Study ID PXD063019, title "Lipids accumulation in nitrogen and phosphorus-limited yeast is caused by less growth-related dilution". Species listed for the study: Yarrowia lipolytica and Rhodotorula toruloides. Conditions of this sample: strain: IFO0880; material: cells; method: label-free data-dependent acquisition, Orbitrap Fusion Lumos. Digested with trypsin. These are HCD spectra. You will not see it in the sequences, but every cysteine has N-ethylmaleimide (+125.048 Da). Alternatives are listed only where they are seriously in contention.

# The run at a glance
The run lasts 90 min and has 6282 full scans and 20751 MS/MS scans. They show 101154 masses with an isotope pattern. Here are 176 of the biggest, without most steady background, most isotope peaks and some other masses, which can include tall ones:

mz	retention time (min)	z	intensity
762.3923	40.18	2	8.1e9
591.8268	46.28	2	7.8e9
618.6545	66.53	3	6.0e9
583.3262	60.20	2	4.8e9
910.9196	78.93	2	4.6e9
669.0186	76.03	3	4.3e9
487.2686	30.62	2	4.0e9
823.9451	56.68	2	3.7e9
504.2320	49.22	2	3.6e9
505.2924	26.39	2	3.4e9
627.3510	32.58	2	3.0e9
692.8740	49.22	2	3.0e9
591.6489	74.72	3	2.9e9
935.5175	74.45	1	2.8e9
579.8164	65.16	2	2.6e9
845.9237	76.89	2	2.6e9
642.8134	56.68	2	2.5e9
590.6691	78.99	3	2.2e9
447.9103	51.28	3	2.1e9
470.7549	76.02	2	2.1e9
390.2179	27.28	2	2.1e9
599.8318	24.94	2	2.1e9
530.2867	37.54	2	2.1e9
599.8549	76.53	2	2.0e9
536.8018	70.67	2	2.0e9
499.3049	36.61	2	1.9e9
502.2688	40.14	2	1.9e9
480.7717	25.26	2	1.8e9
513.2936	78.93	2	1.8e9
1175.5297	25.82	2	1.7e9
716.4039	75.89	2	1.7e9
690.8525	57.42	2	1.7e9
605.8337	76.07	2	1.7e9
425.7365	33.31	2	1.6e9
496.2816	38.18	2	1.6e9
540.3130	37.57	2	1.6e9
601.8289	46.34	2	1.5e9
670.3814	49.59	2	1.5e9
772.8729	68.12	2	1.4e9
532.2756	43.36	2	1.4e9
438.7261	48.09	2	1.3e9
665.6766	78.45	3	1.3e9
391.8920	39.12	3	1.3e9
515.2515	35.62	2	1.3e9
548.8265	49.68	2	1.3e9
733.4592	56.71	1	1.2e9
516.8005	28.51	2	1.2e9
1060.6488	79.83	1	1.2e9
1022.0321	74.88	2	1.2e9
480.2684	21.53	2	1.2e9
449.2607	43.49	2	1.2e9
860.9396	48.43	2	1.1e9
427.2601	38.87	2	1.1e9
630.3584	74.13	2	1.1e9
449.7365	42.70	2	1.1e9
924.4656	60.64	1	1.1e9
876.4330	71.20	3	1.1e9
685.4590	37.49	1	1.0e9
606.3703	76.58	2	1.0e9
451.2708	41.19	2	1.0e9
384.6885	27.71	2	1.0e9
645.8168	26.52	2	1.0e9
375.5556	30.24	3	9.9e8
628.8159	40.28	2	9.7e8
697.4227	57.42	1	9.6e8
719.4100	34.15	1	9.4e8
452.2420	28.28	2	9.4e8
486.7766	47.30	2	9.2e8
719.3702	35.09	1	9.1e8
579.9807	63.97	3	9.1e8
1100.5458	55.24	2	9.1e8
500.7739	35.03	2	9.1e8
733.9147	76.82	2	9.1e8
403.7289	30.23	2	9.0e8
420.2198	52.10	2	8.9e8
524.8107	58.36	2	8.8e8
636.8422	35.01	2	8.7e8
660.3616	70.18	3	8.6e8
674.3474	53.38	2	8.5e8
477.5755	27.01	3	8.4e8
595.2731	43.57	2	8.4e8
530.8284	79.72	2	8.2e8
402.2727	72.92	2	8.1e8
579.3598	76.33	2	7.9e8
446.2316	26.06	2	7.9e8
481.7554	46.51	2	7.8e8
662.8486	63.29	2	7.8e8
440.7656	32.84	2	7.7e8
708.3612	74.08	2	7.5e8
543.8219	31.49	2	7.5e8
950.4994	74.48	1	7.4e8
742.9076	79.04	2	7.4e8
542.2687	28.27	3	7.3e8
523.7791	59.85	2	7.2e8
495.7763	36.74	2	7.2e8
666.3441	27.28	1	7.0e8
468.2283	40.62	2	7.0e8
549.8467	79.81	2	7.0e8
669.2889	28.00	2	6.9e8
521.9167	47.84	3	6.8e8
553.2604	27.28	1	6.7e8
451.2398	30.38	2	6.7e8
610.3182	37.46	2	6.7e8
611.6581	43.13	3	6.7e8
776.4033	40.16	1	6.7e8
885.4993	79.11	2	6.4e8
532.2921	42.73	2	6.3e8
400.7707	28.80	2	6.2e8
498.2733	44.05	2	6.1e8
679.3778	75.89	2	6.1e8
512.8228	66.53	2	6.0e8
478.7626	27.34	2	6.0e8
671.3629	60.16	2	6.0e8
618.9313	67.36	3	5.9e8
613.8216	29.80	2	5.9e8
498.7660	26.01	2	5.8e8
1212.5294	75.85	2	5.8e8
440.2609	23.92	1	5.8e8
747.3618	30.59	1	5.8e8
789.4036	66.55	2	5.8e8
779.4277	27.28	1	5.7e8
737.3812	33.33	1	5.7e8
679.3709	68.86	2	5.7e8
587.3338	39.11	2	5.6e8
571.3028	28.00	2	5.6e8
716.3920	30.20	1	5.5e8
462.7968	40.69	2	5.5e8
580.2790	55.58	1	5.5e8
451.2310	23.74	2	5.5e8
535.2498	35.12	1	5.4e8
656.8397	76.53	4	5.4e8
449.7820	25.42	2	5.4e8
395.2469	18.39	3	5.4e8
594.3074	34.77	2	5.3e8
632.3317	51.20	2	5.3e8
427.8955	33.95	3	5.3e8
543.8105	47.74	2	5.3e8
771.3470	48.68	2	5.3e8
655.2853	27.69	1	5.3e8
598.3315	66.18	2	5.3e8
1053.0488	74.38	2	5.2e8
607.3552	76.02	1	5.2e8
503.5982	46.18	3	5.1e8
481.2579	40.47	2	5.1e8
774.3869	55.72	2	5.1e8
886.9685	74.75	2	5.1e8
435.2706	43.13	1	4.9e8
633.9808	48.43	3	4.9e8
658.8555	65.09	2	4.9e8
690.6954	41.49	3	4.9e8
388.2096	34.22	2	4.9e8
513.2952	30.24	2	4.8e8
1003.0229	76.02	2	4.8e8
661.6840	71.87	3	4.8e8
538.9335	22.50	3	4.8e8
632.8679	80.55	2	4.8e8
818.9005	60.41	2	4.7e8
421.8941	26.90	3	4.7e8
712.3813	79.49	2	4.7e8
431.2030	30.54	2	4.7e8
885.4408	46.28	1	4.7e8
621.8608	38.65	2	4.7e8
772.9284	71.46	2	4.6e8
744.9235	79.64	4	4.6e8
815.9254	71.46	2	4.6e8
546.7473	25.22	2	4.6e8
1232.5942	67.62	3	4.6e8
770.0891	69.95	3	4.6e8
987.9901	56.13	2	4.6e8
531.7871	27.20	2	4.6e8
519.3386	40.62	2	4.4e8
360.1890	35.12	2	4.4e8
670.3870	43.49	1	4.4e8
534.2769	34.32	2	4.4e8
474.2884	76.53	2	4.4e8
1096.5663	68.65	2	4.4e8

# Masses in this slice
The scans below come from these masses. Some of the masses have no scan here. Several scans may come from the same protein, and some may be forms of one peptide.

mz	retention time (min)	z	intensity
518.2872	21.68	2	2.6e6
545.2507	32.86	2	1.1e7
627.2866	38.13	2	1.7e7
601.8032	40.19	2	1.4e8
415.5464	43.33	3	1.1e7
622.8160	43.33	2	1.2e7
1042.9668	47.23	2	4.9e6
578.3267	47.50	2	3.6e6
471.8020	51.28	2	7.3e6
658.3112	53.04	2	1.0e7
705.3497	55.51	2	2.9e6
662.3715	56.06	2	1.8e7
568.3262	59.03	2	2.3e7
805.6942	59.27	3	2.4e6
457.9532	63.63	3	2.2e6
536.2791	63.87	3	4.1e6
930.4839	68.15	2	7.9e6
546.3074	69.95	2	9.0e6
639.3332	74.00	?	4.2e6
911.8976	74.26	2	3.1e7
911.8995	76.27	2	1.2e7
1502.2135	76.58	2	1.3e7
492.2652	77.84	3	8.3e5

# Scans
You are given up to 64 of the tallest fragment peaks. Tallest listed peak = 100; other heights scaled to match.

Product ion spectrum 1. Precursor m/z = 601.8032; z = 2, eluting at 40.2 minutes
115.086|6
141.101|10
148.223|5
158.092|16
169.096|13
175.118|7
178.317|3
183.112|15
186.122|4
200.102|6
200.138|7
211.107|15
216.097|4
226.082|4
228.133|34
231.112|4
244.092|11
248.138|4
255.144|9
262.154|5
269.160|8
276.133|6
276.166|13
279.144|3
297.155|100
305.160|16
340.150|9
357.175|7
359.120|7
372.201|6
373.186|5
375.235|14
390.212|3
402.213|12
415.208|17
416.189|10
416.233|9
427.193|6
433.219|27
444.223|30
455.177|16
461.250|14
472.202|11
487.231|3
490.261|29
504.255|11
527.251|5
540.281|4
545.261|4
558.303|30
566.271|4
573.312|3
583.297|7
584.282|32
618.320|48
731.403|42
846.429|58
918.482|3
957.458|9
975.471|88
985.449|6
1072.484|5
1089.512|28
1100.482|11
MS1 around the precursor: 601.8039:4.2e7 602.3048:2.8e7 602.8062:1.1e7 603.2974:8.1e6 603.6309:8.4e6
Peptide matches: {"LNEDLQDVTR": 0.99}
What each peak is: 175.118 is y(1) | 276.166 is y(2) | 375.235 is y(3) | 490.261 is y(4) | 618.320 is y(5) | 731.403 is y(6) | 846.429 is y(7) | 975.471 is y(8) | 1089.512 is y(9) | 545.261 is y(9)(2+) | 228.133 is b(2) | 357.175 is b(3) | 472.202 is b(4) | 158.092 is y(1)-NH3 | 415.208 is y(7)-NH3(2+) | 957.458 is y(8)-H2O | 1072.484 is y(9)-NH3 | 211.107 is b(2)-NH3 | 340.150 is b(3)-NH3 | 455.177 is b(4)-NH3 | 200.138 is a(2) | 216.097 is int. NE-CO | 226.082 is int. NE-H2O | 244.092 is int. NE | 359.120 is int. NED

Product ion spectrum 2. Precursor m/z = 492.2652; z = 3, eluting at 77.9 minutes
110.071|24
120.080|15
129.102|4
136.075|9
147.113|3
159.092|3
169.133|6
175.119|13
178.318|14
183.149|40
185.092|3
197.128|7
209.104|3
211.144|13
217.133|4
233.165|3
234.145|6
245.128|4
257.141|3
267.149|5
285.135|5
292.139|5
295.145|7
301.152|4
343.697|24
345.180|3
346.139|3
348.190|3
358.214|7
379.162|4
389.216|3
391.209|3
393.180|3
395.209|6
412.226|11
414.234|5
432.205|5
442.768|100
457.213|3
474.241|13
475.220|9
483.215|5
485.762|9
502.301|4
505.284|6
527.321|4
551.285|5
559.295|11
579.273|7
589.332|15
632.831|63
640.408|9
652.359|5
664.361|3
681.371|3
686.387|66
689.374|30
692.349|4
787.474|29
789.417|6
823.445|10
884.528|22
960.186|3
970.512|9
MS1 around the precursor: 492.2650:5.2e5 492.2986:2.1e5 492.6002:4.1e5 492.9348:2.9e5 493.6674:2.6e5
Peptide matches: {"PLFFFHPSLVDR": 0.99}
What each peak is: 175.119 is y(1) | 389.216 is y(3) | 502.301 is y(4) | 589.332 is y(5) | 686.387 is y(6) | 343.697 is y(6)(2+) | 823.445 is y(7) | 412.226 is y(7)(2+) | 970.512 is y(8) | 485.762 is y(8)(2+) | 559.295 is y(9)(2+) | 632.831 is y(10)(2+) | 689.374 is y(11)(2+) | 211.144 is b(2) | 358.214 is b(3) | 505.284 is b(4) | 652.359 is b(5) | 789.417 is b(6) | 395.209 is b(6)(2+) | 183.149 is a(2) | 185.092 is int. PS | 257.141 is int. FH-CO | 267.149 is int. FF-CO | 285.135 is int. FH | 295.145 is int. FF | 432.205 is int. FFH | 579.273 is int. FFFH | 110.071 is H immonium | 120.080 is F immonium

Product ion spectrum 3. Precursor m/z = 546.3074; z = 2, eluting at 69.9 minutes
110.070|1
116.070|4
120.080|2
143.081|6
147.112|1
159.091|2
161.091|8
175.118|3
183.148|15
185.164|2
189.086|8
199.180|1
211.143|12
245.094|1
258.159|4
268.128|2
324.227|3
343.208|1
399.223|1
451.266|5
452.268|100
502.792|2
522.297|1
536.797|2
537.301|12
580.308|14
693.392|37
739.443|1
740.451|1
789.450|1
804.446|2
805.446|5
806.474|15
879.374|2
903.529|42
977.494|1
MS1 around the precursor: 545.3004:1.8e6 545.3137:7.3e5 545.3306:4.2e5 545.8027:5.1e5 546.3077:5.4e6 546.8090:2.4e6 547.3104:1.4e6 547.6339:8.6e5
Peptide matches: {"STPLLEYLR": 0.99}
What each peak is: 175.118 is y(1) | 451.266 is y(3) | 580.308 is y(4) | 693.392 is y(5) | 806.474 is y(6) | 903.529 is y(7) | 452.268 is y(7)(2+) | 502.792 is y(8)(2+) | 189.086 is b(2) | 399.223 is b(4) | 789.450 is y(6)-NH3 | 268.128 is b(3)-H2O | 161.091 is a(2) | 537.301 is p-H2O(2+) | 183.148 is int. PL-CO | 211.143 is int. PL | 324.227 is int. PLL

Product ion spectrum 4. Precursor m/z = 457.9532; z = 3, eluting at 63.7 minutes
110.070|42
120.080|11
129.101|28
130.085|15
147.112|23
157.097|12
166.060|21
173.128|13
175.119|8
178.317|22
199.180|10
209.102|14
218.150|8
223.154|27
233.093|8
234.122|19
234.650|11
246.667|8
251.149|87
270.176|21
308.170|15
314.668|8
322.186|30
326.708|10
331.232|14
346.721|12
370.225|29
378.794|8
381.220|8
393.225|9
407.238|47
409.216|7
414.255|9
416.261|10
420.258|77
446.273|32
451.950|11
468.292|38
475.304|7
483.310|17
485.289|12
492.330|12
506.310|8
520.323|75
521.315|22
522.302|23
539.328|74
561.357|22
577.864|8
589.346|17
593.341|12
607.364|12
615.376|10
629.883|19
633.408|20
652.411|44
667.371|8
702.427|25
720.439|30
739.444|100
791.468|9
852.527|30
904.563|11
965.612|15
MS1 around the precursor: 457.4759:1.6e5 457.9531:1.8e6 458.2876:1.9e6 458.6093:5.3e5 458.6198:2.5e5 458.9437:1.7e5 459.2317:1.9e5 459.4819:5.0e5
Peptide matches: {"LHGVLLSLAHLAK": 0.99}
What each peak is: 147.112 is y(1) | 218.150 is y(2) | 331.232 is y(3) | 468.292 is y(4) | 234.650 is y(4)(2+) | 539.328 is y(5) | 652.411 is y(6) | 326.708 is y(6)(2+) | 739.444 is y(7) | 370.225 is y(7)(2+) | 852.527 is y(8) | 965.612 is y(9) | 483.310 is y(9)(2+) | 561.357 is y(11)(2+) | 629.883 is y(12)(2+) | 420.258 is y(12)(3+) | 251.149 is b(2) | 308.170 is b(3) | 407.238 is b(4) | 520.323 is b(5) | 633.408 is b(6) | 720.439 is b(7) | 904.563 is b(9) | 521.315 is b(10)(2+) | 129.101 is y(1)-H2O | 130.085 is y(1)-NH3 | 522.302 is y(5)-NH3 | 702.427 is b(7)-H2O | 223.154 is a(2) | 492.330 is a(5) | 451.950 is p-H2O(3+) | 157.097 is int. GV | 209.102 is int. AH | 322.186 is int. LAH | 393.225 is int. AHLA | 409.216 is int. SLAH | 110.070 is H immonium

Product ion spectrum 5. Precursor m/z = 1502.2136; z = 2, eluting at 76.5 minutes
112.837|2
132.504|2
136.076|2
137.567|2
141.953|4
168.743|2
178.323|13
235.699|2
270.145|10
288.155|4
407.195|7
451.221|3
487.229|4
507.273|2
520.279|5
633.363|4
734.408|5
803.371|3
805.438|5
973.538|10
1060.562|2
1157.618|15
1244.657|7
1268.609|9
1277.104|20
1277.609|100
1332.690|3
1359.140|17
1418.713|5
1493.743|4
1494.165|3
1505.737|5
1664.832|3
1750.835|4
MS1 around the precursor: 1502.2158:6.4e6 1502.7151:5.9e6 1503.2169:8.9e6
Peptide matches: {"SSLYPGAFNSSAASSASSSSPSPAATLLMEK": 0.90}
What each peak is: 407.195 is y(3) | 520.279 is y(4) | 633.363 is y(5) | 734.408 is y(6) | 805.438 is y(7) | 973.538 is y(9) | 1060.562 is y(10) | 1157.618 is y(11) | 1244.657 is y(12) | 1418.713 is y(14) | 1505.737 is y(15) | 1750.835 is y(18) | 1277.104 is y(27)(2+) | 288.155 is b(3) | 451.221 is b(4) | 1268.609 is y(27)-NH3(2+) | 270.145 is b(3)-H2O | 487.229 is int. PGAFN | 136.076 is Y immonium

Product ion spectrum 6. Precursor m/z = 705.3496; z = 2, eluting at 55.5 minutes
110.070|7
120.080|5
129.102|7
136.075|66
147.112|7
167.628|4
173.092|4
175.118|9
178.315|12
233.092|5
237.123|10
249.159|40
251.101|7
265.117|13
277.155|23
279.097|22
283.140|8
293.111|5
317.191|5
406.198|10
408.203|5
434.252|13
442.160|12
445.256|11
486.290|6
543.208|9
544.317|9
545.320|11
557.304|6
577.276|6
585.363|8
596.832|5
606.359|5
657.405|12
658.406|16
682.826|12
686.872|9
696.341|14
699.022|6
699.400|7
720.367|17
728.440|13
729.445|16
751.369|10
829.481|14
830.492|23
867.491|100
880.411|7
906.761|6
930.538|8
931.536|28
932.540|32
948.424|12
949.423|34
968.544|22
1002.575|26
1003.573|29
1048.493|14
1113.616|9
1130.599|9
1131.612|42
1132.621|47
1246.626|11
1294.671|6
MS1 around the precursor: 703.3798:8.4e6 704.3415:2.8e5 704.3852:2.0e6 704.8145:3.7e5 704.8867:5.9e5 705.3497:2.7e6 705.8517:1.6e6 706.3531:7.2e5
Peptide matches: {"YDYTPANPILDK": 0.99}
What each peak is: 147.112 is y(1) | 585.363 is y(5) | 699.400 is y(6) | 867.491 is y(8) | 434.252 is y(8)(2+) | 968.544 is y(9) | 1131.612 is y(10) | 1246.626 is y(11) | 279.097 is b(2) | 442.160 is b(3) | 543.208 is b(4) | 129.102 is y(1)-H2O | 557.304 is y(10)-H2O(2+) | 251.101 is a(2) | 696.341 is p-H2O(2+) | 283.140 is int. PAN | 606.359 is int. PANPIL | 136.075 is Y immonium | 1132.621 is y(10)+i

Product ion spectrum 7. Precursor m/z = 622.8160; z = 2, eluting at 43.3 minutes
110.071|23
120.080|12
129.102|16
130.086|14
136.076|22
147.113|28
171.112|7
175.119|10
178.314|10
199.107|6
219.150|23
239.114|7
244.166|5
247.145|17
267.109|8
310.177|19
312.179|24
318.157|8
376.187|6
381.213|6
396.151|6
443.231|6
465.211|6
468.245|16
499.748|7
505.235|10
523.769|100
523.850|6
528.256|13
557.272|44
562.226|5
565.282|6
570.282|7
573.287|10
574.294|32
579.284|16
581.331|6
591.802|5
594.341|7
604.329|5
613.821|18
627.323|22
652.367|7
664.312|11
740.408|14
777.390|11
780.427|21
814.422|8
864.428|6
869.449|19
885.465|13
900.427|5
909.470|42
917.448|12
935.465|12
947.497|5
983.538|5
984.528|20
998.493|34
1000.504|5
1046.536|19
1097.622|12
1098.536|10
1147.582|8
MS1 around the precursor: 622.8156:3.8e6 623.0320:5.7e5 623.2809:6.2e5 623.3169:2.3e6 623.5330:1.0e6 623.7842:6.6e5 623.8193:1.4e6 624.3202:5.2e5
Peptide matches: {"VFEEIVTDHR": 0.99}
What each peak is: 175.119 is y(1) | 312.179 is y(2) | 528.256 is y(4) | 627.323 is y(5) | 740.408 is y(6) | 869.449 is y(7) | 998.493 is y(8) | 499.748 is y(8)(2+) | 573.287 is y(9)(2+) | 247.145 is b(2) | 376.187 is b(3) | 505.235 is b(4) | 219.150 is a(2) | 613.821 is p-H2O(2+) | 110.071 is H immonium | 120.080 is F immonium

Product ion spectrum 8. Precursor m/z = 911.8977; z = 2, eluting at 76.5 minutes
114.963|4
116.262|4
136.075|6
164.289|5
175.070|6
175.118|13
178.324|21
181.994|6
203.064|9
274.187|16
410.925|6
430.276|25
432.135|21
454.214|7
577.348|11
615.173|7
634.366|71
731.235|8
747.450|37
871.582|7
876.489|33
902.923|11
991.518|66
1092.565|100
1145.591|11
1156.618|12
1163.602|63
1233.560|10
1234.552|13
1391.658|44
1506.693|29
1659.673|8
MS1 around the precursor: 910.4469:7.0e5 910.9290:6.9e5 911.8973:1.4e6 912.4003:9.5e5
Peptide matches: {"DSNDCATDELGFGVVR": 0.99}
What each peak is: 175.118 is y(1) | 274.187 is y(2) | 430.276 is y(4) | 577.348 is y(5) | 634.366 is y(6) | 747.450 is y(7) | 876.489 is y(8) | 991.518 is y(9) | 1092.565 is y(10) | 1163.602 is y(11) | 1391.658 is y(12) | 1506.693 is y(13) | 203.064 is b(2) | 432.135 is b(4) | 731.235 is b(6) | 1145.591 is y(11)-H2O | 175.070 is a(2)

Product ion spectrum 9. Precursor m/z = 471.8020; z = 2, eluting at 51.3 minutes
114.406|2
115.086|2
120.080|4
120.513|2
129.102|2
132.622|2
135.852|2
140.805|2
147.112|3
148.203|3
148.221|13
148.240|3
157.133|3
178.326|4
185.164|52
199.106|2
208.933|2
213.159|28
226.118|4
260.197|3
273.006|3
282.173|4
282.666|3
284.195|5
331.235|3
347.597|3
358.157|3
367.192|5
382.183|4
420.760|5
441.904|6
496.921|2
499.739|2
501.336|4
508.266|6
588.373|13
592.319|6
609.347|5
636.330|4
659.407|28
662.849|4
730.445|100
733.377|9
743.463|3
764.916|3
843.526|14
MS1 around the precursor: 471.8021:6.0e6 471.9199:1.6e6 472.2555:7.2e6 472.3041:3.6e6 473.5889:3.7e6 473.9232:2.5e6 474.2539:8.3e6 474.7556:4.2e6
Peptide matches: {"VLAASGLALK": 0.99}
What each peak is: 147.112 is y(1) | 260.197 is y(2) | 331.235 is y(3) | 501.336 is y(5) | 588.373 is y(6) | 659.407 is y(7) | 730.445 is y(8) | 843.526 is y(9) | 213.159 is b(2) | 284.195 is b(3) | 129.102 is y(1)-H2O | 185.164 is a(2)

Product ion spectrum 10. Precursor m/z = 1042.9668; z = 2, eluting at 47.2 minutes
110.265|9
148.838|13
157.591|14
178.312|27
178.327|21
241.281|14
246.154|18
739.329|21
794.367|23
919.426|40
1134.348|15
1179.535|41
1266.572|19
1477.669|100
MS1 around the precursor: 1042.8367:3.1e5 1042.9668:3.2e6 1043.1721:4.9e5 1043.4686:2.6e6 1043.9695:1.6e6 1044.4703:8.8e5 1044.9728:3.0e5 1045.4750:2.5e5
Peptide matches: {"SSTGFQPNSPYPNSPYDAR": 0.90}
What each peak is: 246.154 is y(2) | 919.426 is y(8) | 1179.535 is y(10) | 1266.572 is y(11) | 1477.669 is y(13) | 739.329 is y(13)(2+) | 794.367 is y(14)-H2O(2+)

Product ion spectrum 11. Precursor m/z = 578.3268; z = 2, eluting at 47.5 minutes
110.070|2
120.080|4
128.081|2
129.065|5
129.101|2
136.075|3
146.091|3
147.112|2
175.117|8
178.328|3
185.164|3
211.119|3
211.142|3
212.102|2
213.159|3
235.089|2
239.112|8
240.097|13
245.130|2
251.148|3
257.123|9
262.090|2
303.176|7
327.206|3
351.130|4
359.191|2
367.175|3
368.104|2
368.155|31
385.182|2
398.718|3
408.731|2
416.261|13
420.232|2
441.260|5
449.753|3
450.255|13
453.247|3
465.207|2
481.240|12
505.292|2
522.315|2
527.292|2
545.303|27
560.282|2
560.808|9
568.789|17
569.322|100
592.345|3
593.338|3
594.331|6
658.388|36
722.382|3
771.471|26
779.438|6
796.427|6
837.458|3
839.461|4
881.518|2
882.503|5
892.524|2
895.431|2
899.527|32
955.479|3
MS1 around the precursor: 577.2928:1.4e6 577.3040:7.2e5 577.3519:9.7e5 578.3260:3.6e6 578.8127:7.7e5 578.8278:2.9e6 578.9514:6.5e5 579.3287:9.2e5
Peptide matches: {"QQQLLELQR": 0.99}
What each peak is: 175.117 is y(1) | 303.176 is y(2) | 416.261 is y(3) | 545.303 is y(4) | 658.388 is y(5) | 771.471 is y(6) | 899.527 is y(7) | 257.123 is b(2) | 385.182 is b(3) | 527.292 is y(4)-H2O | 881.518 is y(7)-H2O | 882.503 is y(7)-NH3 | 441.260 is y(7)-H2O(2+) | 505.292 is y(8)-H2O(2+) | 239.112 is b(2)-H2O | 240.097 is b(2)-NH3 | 367.175 is b(3)-H2O | 368.155 is b(3)-NH3 | 481.240 is b(4)-NH3 | 593.338 is b(5)-H2O | 722.382 is b(6)-H2O | 569.322 is p-H2O(2+)

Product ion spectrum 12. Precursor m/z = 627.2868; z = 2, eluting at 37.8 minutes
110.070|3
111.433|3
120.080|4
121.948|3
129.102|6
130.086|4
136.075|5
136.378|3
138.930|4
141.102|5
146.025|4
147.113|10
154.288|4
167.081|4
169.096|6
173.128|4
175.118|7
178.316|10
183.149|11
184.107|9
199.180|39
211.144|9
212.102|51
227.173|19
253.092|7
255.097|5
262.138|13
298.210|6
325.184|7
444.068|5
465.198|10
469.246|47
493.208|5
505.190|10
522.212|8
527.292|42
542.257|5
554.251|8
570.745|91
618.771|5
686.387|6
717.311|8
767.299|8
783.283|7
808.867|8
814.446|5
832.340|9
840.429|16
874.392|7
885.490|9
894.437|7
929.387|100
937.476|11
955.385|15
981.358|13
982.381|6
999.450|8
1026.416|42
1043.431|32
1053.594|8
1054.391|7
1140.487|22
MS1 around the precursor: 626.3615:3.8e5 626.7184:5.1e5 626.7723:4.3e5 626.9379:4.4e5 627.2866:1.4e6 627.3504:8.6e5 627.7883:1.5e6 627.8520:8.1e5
Peptide matches: {"IPNPDYYEDK": 0.99}
What each peak is: 147.113 is y(1) | 262.138 is y(2) | 554.251 is y(4) | 717.311 is y(5) | 832.340 is y(6) | 929.387 is y(7) | 465.198 is y(7)(2+) | 1043.431 is y(8) | 522.212 is y(8)(2+) | 1140.487 is y(9) | 570.745 is y(9)(2+) | 211.144 is b(2) | 325.184 is b(3) | 129.102 is y(1)-H2O | 130.086 is y(1)-NH3 | 1026.416 is y(8)-NH3 | 183.149 is a(2) | 618.771 is p-NH3(2+) | 184.107 is int. PN-CO | 212.102 is int. PN | 783.283 is int. PDYYED | 136.075 is Y immonium

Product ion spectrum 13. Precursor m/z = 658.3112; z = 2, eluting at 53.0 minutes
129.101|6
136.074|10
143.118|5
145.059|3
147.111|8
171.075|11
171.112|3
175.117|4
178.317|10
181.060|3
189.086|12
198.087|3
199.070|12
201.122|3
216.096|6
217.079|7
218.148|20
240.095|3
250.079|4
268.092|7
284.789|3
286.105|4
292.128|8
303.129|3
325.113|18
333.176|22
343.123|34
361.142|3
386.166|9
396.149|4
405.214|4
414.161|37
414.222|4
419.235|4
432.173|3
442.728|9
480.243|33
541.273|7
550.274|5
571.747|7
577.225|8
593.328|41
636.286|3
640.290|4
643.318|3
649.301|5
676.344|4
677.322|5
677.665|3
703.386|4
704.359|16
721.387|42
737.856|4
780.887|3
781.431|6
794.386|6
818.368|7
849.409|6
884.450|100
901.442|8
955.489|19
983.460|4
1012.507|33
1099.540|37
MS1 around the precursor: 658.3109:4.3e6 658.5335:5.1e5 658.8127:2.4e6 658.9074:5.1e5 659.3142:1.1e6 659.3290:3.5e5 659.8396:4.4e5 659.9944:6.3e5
Peptide matches: {"ESSGAYQLFDAK": 0.99}
What each peak is: 147.111 is y(1) | 218.148 is y(2) | 333.176 is y(3) | 480.243 is y(4) | 593.328 is y(5) | 721.387 is y(6) | 884.450 is y(7) | 442.728 is y(7)(2+) | 955.489 is y(8) | 1012.507 is y(9) | 1099.540 is y(10) | 550.274 is y(10)(2+) | 217.079 is b(2) | 432.173 is b(5) | 129.101 is y(1)-H2O | 201.122 is y(2)-NH3 | 703.386 is y(6)-H2O | 704.359 is y(6)-NH3 | 541.273 is y(10)-H2O(2+) | 199.070 is b(2)-H2O | 286.105 is b(3)-H2O | 343.123 is b(4)-H2O | 414.161 is b(5)-H2O | 577.225 is b(6)-H2O | 818.368 is b(8)-H2O | 189.086 is a(2) | 649.301 is p-H2O(2+) | 145.059 is int. SG | 198.087 is int. SGA-H2O | 216.096 is int. SGA | 292.128 is int. YQ | 303.129 is int. SSGA | 405.214 is int. YQL | 136.074 is Y immonium

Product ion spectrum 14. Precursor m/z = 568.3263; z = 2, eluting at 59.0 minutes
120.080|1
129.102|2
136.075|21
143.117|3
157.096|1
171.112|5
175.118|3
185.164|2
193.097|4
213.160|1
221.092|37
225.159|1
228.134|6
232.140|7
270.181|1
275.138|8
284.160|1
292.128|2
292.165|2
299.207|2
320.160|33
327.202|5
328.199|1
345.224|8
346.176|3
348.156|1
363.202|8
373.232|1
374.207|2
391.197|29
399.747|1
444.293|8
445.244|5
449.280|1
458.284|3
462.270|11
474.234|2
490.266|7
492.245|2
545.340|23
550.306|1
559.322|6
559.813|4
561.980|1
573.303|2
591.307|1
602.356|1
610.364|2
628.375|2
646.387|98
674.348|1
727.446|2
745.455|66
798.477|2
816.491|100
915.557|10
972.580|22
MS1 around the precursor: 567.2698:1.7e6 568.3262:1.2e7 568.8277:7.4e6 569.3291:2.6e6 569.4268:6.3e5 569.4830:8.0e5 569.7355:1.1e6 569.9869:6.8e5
Peptide matches: {"YGVAVTTVLGR": 0.99}
What each peak is: 175.118 is y(1) | 232.140 is y(2) | 345.224 is y(3) | 444.293 is y(4) | 545.340 is y(5) | 646.387 is y(6) | 745.455 is y(7) | 373.232 is y(7)(2+) | 816.491 is y(8) | 915.557 is y(9) | 458.284 is y(9)(2+) | 972.580 is y(10) | 221.092 is b(2) | 320.160 is b(3) | 391.197 is b(4) | 490.266 is b(5) | 591.307 is b(6) | 328.199 is y(3)-NH3 | 628.375 is y(6)-H2O | 727.446 is y(7)-H2O | 798.477 is y(8)-H2O | 399.747 is y(8)-H2O(2+) | 449.280 is y(9)-H2O(2+) | 573.303 is b(6)-H2O | 674.348 is b(7)-H2O | 193.097 is a(2) | 292.165 is a(3) | 363.202 is a(4) | 462.270 is a(5) | 559.322 is p-H2O(2+) | 559.813 is p-NH3(2+) | 129.102 is int. GV-CO | 143.117 is int. VA-CO | 157.096 is int. GV | 171.112 is int. VA | 185.164 is int. VL-CO | 213.160 is int. VL | 228.134 is int. GVA | 270.181 is int. VAV | 327.202 is int. GVAV | 136.075 is Y immonium

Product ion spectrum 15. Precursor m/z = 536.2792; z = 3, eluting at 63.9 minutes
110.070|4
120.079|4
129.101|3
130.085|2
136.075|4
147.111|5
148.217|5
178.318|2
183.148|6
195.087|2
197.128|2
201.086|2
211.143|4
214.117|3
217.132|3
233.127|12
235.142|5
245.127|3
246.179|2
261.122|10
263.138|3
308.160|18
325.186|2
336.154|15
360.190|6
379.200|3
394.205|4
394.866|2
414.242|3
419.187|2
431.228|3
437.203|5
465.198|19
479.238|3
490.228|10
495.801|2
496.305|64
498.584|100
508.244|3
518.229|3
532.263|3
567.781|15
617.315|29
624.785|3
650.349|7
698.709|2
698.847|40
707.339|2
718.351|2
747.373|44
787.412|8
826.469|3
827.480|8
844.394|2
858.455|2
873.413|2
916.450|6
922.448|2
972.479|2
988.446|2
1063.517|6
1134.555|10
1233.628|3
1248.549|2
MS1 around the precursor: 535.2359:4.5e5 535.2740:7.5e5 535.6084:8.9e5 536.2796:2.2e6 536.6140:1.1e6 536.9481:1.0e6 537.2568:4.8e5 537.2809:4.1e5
Peptide matches: {"IPYVAFEHFEQVK": 0.99}
What each peak is: 147.111 is y(1) | 246.179 is y(2) | 650.349 is y(5) | 787.412 is y(6) | 394.205 is y(6)(2+) | 916.450 is y(7) | 1063.517 is y(8) | 532.263 is y(8)(2+) | 1134.555 is y(9) | 567.781 is y(9)(2+) | 1233.628 is y(10) | 617.315 is y(10)(2+) | 698.847 is y(11)(2+) | 747.373 is y(12)(2+) | 498.584 is y(12)(3+) | 211.143 is b(2) | 129.101 is y(1)-H2O | 130.085 is y(1)-NH3 | 183.148 is a(2) | 360.190 is int. PYV | 431.228 is int. PYVA | 707.339 is int. PYVAFE | 110.070 is H immonium | 120.079 is F immonium | 136.075 is Y immonium

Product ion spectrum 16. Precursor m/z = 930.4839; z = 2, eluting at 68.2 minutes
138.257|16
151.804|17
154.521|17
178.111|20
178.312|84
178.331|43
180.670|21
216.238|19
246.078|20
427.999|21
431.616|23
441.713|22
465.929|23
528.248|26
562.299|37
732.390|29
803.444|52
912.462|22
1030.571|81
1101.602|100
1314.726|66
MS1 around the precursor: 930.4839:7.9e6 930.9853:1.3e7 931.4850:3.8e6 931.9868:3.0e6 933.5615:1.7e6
Peptide matches: {"TATSGGAGGVAGGIAGIGGGLMK": 0.60}
What each peak is: 562.299 is y(6) | 803.444 is y(9) | 1030.571 is y(12) | 1101.602 is y(13) | 1314.726 is y(16) | 528.248 is b(7)-H2O

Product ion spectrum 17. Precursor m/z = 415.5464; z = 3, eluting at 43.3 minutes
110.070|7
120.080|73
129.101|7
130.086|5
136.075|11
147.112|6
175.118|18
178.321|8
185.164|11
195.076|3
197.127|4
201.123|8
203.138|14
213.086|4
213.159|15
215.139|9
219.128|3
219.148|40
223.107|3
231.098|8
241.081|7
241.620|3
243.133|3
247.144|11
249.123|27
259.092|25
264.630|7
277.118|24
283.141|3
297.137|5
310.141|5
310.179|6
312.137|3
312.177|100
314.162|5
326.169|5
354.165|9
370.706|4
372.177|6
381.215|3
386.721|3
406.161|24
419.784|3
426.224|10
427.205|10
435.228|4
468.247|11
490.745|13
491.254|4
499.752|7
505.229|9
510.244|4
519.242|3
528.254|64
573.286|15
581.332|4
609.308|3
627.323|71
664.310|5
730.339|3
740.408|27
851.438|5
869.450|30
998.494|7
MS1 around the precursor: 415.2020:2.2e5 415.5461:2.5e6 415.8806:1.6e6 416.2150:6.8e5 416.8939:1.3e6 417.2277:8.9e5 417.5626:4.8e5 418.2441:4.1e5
The same neutral mass as scan 7, in a different charge state and at about the same time. Recurring here: scan 7's y(2), y(4), y(5), y(6), y(7), y(8), y(8)(2+) and y(9)(2+).
Peptide matches: {"VFEEIVTDHR": 0.99}
What each peak is: 175.118 is y(1) | 312.177 is y(2) | 427.205 is y(3) | 528.254 is y(4) | 264.630 is y(4)(2+) | 627.323 is y(5) | 314.162 is y(5)(2+) | 740.408 is y(6) | 370.706 is y(6)(2+) | 869.450 is y(7) | 435.228 is y(7)(2+) | 998.494 is y(8) | 499.752 is y(8)(2+) | 573.286 is y(9)(2+) | 247.144 is b(2) | 505.229 is b(4) | 510.244 is y(4)-H2O | 609.308 is y(5)-H2O | 851.438 is y(7)-H2O | 426.224 is y(7)-H2O(2+) | 490.745 is y(8)-H2O(2+) | 219.148 is a(2) | 185.164 is int. IV-CO | 201.123 is int. VT | 213.159 is int. IV | 215.139 is int. EI-CO | 231.098 is int. EE-CO | 241.081 is int. EE-H2O | 243.133 is int. EI | 249.123 is int. FE-CO | 259.092 is int. EE | 277.118 is int. FE | 354.165 is int. EEI-H2O | 372.177 is int. EEI | 406.161 is int. FEE | 519.242 is int. FEEI | 110.070 is H immonium | 120.080 is F immonium

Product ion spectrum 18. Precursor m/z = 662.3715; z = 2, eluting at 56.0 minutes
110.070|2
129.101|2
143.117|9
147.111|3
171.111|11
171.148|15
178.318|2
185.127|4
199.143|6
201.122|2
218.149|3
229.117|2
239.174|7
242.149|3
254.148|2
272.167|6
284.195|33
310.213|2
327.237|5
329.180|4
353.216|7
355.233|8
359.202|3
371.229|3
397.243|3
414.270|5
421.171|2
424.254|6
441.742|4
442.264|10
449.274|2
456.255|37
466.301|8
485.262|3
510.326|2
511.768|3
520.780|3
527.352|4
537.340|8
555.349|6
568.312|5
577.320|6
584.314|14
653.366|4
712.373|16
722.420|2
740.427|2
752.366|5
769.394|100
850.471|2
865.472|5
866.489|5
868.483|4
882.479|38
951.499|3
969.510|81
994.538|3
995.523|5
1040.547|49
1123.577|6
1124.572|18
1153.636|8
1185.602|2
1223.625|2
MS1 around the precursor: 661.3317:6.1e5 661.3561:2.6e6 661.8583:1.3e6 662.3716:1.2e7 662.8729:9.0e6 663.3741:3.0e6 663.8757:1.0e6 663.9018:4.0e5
Peptide matches: {"GLLASLGQQPSPR": 0.99}
What each peak is: 359.202 is y(3) | 456.255 is y(4) | 584.314 is y(5) | 712.373 is y(6) | 769.394 is y(7) | 882.479 is y(8) | 441.742 is y(8)(2+) | 969.510 is y(9) | 485.262 is y(9)(2+) | 1040.547 is y(10) | 520.780 is y(10)(2+) | 1153.636 is y(11) | 577.320 is y(11)(2+) | 171.111 is b(2) | 284.195 is b(3) | 355.233 is b(4) | 442.264 is b(5) | 555.349 is b(6) | 740.427 is b(8) | 868.483 is b(9) | 752.366 is y(7)-NH3 | 951.499 is y(9)-H2O | 511.768 is y(10)-H2O(2+) | 568.312 is y(11)-H2O(2+) | 424.254 is b(5)-H2O | 537.340 is b(6)-H2O | 722.420 is b(8)-H2O | 850.471 is b(9)-H2O | 143.117 is a(2) | 327.237 is a(4) | 414.270 is a(5) | 527.352 is a(6) | 653.366 is p-H2O(2+) | 185.127 is int. LA | 201.122 is int. SL | 329.180 is int. ASLG

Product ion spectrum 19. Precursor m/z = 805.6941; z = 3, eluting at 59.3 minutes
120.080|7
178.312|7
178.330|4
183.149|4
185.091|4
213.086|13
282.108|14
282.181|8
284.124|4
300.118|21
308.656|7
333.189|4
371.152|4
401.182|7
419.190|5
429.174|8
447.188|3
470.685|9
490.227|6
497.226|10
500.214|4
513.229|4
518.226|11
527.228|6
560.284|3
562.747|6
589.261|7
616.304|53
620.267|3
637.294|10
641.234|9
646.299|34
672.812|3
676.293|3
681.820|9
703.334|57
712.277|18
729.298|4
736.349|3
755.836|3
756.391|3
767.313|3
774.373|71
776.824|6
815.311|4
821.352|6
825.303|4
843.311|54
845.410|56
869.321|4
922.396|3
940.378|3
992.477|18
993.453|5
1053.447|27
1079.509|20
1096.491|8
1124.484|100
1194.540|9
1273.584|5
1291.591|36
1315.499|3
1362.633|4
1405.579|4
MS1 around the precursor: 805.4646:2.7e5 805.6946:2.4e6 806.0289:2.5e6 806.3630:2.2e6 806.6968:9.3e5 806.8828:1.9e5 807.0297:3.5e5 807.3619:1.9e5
Peptide matches: {"AMGEHDAMPLAPDSFAASPGESAR": 0.99}
What each peak is: 333.189 is y(3) | 616.304 is y(6) | 308.656 is y(6)(2+) | 703.334 is y(7) | 774.373 is y(8) | 845.410 is y(9) | 992.477 is y(10) | 1079.509 is y(11) | 1194.540 is y(12) | 1291.591 is y(13) | 646.299 is y(13)(2+) | 1362.633 is y(14) | 681.820 is y(14)(2+) | 641.234 is b(6) | 712.277 is b(7) | 843.311 is b(8) | 470.685 is b(9)(2+) | 1053.447 is b(10) | 527.228 is b(10)(2+) | 1124.484 is b(11) | 562.747 is b(11)(2+) | 821.352 is b(16)(2+) | 589.261 is y(12)-NH3(2+) | 1273.584 is y(13)-H2O | 637.294 is y(13)-H2O(2+) | 672.812 is y(14)-H2O(2+) | 825.303 is b(8)-H2O | 518.226 is b(10)-H2O(2+) | 1405.579 is b(14)-H2O | 776.824 is b(15)-H2O(2+) | 815.311 is a(8) | 1096.491 is a(11) | 185.091 is int. SP | 213.086 is int. PD | 282.108 is int. PDS-H2O | 282.181 is int. PLA | 284.124 is int. APD | 300.118 is int. PDS | 447.188 is int. PDSF | 120.080 is F immonium

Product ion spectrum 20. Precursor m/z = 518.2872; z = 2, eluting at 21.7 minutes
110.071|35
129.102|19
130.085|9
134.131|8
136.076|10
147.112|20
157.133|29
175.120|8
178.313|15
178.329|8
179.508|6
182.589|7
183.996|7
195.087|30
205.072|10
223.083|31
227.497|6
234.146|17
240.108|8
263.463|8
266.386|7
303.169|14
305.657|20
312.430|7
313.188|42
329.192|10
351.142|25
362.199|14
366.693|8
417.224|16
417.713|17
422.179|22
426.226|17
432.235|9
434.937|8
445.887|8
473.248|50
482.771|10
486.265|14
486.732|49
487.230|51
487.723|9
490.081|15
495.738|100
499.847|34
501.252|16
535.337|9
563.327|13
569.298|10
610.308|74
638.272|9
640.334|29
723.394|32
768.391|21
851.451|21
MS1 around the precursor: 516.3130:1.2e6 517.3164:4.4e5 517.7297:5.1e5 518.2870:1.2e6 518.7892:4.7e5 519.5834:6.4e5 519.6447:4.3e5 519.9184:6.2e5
Peptide matches: {"AIQLHGSPGR": 0.99}
What each peak is: 175.120 is y(1) | 329.192 is y(3) | 473.248 is y(5) | 610.308 is y(6) | 305.657 is y(6)(2+) | 723.394 is y(7) | 362.199 is y(7)(2+) | 851.451 is y(8) | 426.226 is y(8)(2+) | 482.771 is y(9)(2+) | 313.188 is b(3) | 563.327 is b(5) | 417.224 is y(8)-H2O(2+) | 417.713 is y(8)-NH3(2+) | 157.133 is a(2) | 535.337 is a(5) | 110.071 is H immonium

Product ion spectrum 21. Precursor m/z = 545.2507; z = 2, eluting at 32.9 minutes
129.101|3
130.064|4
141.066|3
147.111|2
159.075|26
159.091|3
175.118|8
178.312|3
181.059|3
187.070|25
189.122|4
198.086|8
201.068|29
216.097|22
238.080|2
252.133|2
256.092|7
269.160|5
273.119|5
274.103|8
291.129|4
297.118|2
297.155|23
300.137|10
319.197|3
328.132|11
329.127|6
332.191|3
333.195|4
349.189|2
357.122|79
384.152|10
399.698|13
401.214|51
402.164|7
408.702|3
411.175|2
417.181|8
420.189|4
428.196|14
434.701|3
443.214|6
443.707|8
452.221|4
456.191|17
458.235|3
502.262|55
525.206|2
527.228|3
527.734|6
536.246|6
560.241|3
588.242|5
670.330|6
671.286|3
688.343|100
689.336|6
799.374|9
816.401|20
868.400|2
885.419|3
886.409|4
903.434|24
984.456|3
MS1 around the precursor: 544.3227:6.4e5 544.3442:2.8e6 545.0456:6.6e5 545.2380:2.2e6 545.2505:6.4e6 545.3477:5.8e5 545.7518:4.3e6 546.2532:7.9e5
Peptide matches: {"DASQWTPER": 0.99}
What each peak is: 175.118 is y(1) | 401.214 is y(3) | 502.262 is y(4) | 688.343 is y(5) | 816.401 is y(6) | 408.702 is y(6)(2+) | 903.434 is y(7) | 452.221 is y(7)(2+) | 187.070 is b(2) | 274.103 is b(3) | 402.164 is b(4) | 588.242 is b(5) | 670.330 is y(5)-H2O | 799.374 is y(6)-NH3 | 399.698 is y(6)-H2O(2+) | 885.419 is y(7)-H2O | 886.409 is y(7)-NH3 | 443.214 is y(7)-H2O(2+) | 443.707 is y(7)-NH3(2+) | 256.092 is b(3)-H2O | 384.152 is b(4)-H2O | 671.286 is b(6)-H2O | 159.075 is a(2) | 536.246 is p-H2O(2+) | 198.086 is int. SQ-H2O | 216.097 is int. SQ | 159.091 is W immonium

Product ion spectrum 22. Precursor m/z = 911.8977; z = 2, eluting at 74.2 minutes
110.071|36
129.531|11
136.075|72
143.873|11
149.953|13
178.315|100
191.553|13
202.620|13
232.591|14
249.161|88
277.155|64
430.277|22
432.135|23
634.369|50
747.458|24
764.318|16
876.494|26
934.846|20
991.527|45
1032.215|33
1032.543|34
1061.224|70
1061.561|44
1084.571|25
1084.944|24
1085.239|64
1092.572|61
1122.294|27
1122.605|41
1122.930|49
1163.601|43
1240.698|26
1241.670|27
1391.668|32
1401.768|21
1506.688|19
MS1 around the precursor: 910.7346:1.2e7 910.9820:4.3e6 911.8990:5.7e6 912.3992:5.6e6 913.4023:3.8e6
Same precursor as scan 8, but 2 min earlier. Recurring here: that scan's y(6), y(7), y(8), y(9), y(10), y(11), y(12) and y(13).
Peptide matches: {"DSNDCATDELGFGVVR": 0.99}
What each peak is: 430.277 is y(4) | 634.369 is y(6) | 747.458 is y(7) | 876.494 is y(8) | 991.527 is y(9) | 1092.572 is y(10) | 1163.601 is y(11) | 1391.668 is y(12) | 1506.688 is y(13) | 432.135 is b(4)

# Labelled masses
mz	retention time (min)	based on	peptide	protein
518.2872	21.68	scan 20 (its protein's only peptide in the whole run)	AIQLHGSPGR	BY PROTMAP: gi|472586745|gb|EMS24264.1| GTPase activating protein [Rhodosporidium toruloides NP11] gi|647398159|emb|CDR41786.1| RHTO0S06e06304g1_1 [Rhodosporidium toruloides] (A0A0K3CFZ6) (rests on one peptide)
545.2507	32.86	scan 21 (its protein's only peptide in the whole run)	DASQWTPER	HAD-like domain-containing protein (A0A2T0A8A2) (rests on one peptide)
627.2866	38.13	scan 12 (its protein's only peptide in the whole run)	IPNPDYYEDK	Calnexin (A0A0K3CBU3) (rests on one peptide)
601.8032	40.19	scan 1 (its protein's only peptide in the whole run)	LNEDLQDVTR	Protein transport protein SEC22 (A0A2T0ABN3) (rests on one peptide)
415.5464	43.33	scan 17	VFEEIVTDHR	ADP-ribosylation factor-related protein 1 (A0A511KEL7)
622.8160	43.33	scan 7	VFEEIVTDHR	ADP-ribosylation factor-related protein 1 (A0A511KEL7)
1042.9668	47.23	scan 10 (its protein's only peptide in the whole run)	SSTGFQPNSPYPNSPYDAR	Protein transport protein BOS1 (A0A0K3CK41) (rests on one peptide)
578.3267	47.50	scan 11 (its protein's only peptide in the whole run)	QQQLLELQR	ENTH domain-containing protein (A0A2T0AFR9) (rests on one peptide)
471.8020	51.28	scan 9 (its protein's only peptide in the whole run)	VLAASGLALK	Protein BFR2 (A0A0K3CCM1) (rests on one peptide)
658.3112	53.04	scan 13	ESSGAYQLFDAK	BY PROTMAP: gi|472580751|gb|EMS18529.1| myosin regulatory light chain 9 [Rhodosporidium toruloides NP11] gi|647402977|emb|CDR49165.1| RHTO0S23e02058g1_1 [Rhodosporidium toruloides] (A0A0K3CAH7)
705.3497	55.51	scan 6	YDYTPANPILDK	RHTO0S02e09384g1_1 (A0A061AQL4)
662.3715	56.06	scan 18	GLLASLGQQPSPR	BY PROTMAP: gi|472580751|gb|EMS18529.1| myosin regulatory light chain 9 [Rhodosporidium toruloides NP11] gi|647402977|emb|CDR49165.1| RHTO0S23e02058g1_1 [Rhodosporidium toruloides] (A0A0K3CAH7)
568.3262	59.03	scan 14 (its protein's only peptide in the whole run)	YGVAVTTVLGR	Structural maintenance of chromosomes protein (A0A0K3CPF8) (rests on one peptide)
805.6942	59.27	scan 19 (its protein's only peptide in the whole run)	AMGEHDAMPLAPDSFAASPGESAR	BY PROTMAP: gi|472586608|gb|EMS24127.1| C6 transcription factor [Rhodosporidium toruloides NP11] gi|647398017|emb|CDR41567.1| RHTO0S06e03004g1_1 [Rhodosporidium toruloides] (A0A0K3C8E8) (rests on one peptide)
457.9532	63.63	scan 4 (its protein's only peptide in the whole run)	LHGVLLSLAHLAK	Armadillo-type fold (A0A0K3CP17) (rests on one peptide)
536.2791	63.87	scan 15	IPYVAFEHFEQVK	HAD-like domain-containing protein (A0A0K3CV83)
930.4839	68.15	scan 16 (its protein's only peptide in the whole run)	TATSGGAGGVAGGIAGIGGGLMK (uncertain)	Maintenance of telomere capping protein 1 (A0A0K3CFL7), if the peptide is right (rests on one peptide)
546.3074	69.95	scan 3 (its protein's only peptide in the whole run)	STPLLEYLR	Smg-4/UPF3 family-domain containing protein (A0A0K3CGY6) (rests on one peptide)
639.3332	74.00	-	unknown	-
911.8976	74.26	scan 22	DSNDCATDELGFGVVR	HAD-like domain-containing protein (A0A0K3CV83)
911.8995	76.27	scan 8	DSNDCATDELGFGVVR	HAD-like domain-containing protein (A0A0K3CV83)
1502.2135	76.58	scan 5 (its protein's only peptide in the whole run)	SSLYPGAFNSSAASSASSSSPSPAATLLMEK	DASH complex subunit DAD2 (A0A0K3CHA0) (rests on one peptide)
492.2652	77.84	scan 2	PLFFFHPSLVDR	RHTO0S02e09384g1_1 (A0A061AQL4)

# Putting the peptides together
- Scans 2 and 6: 2 peptides of RHTO0S02e09384g1_1 (RHTO0S_02e09384g, A0A061AQL4). These scans cover residues 110-121 and 269-280 of its 712 residues.
- Scans 8, 15 and 22: 2 peptides of HAD-like domain-containing protein (FGENESH: predicted gene_16.98, A0A0K3CV83). These scans cover residues 26-41 and 218-230 of its 250 residues.
- Scans 13 and 18: 2 peptides of BY PROTMAP: gi|472580751|gb|EMS18529.1| myosin regulatory light chain 9 [Rhodosporidium toruloides NP11] gi|647402977|emb|CDR49165.1| RHTO0S23e02058g1_1 [Rhodosporidium toruloides] (FGENESH: predicted gene_1.12, A0A0K3CAH7). These scans cover residues 32-43 and 70-82 of its 212 residues.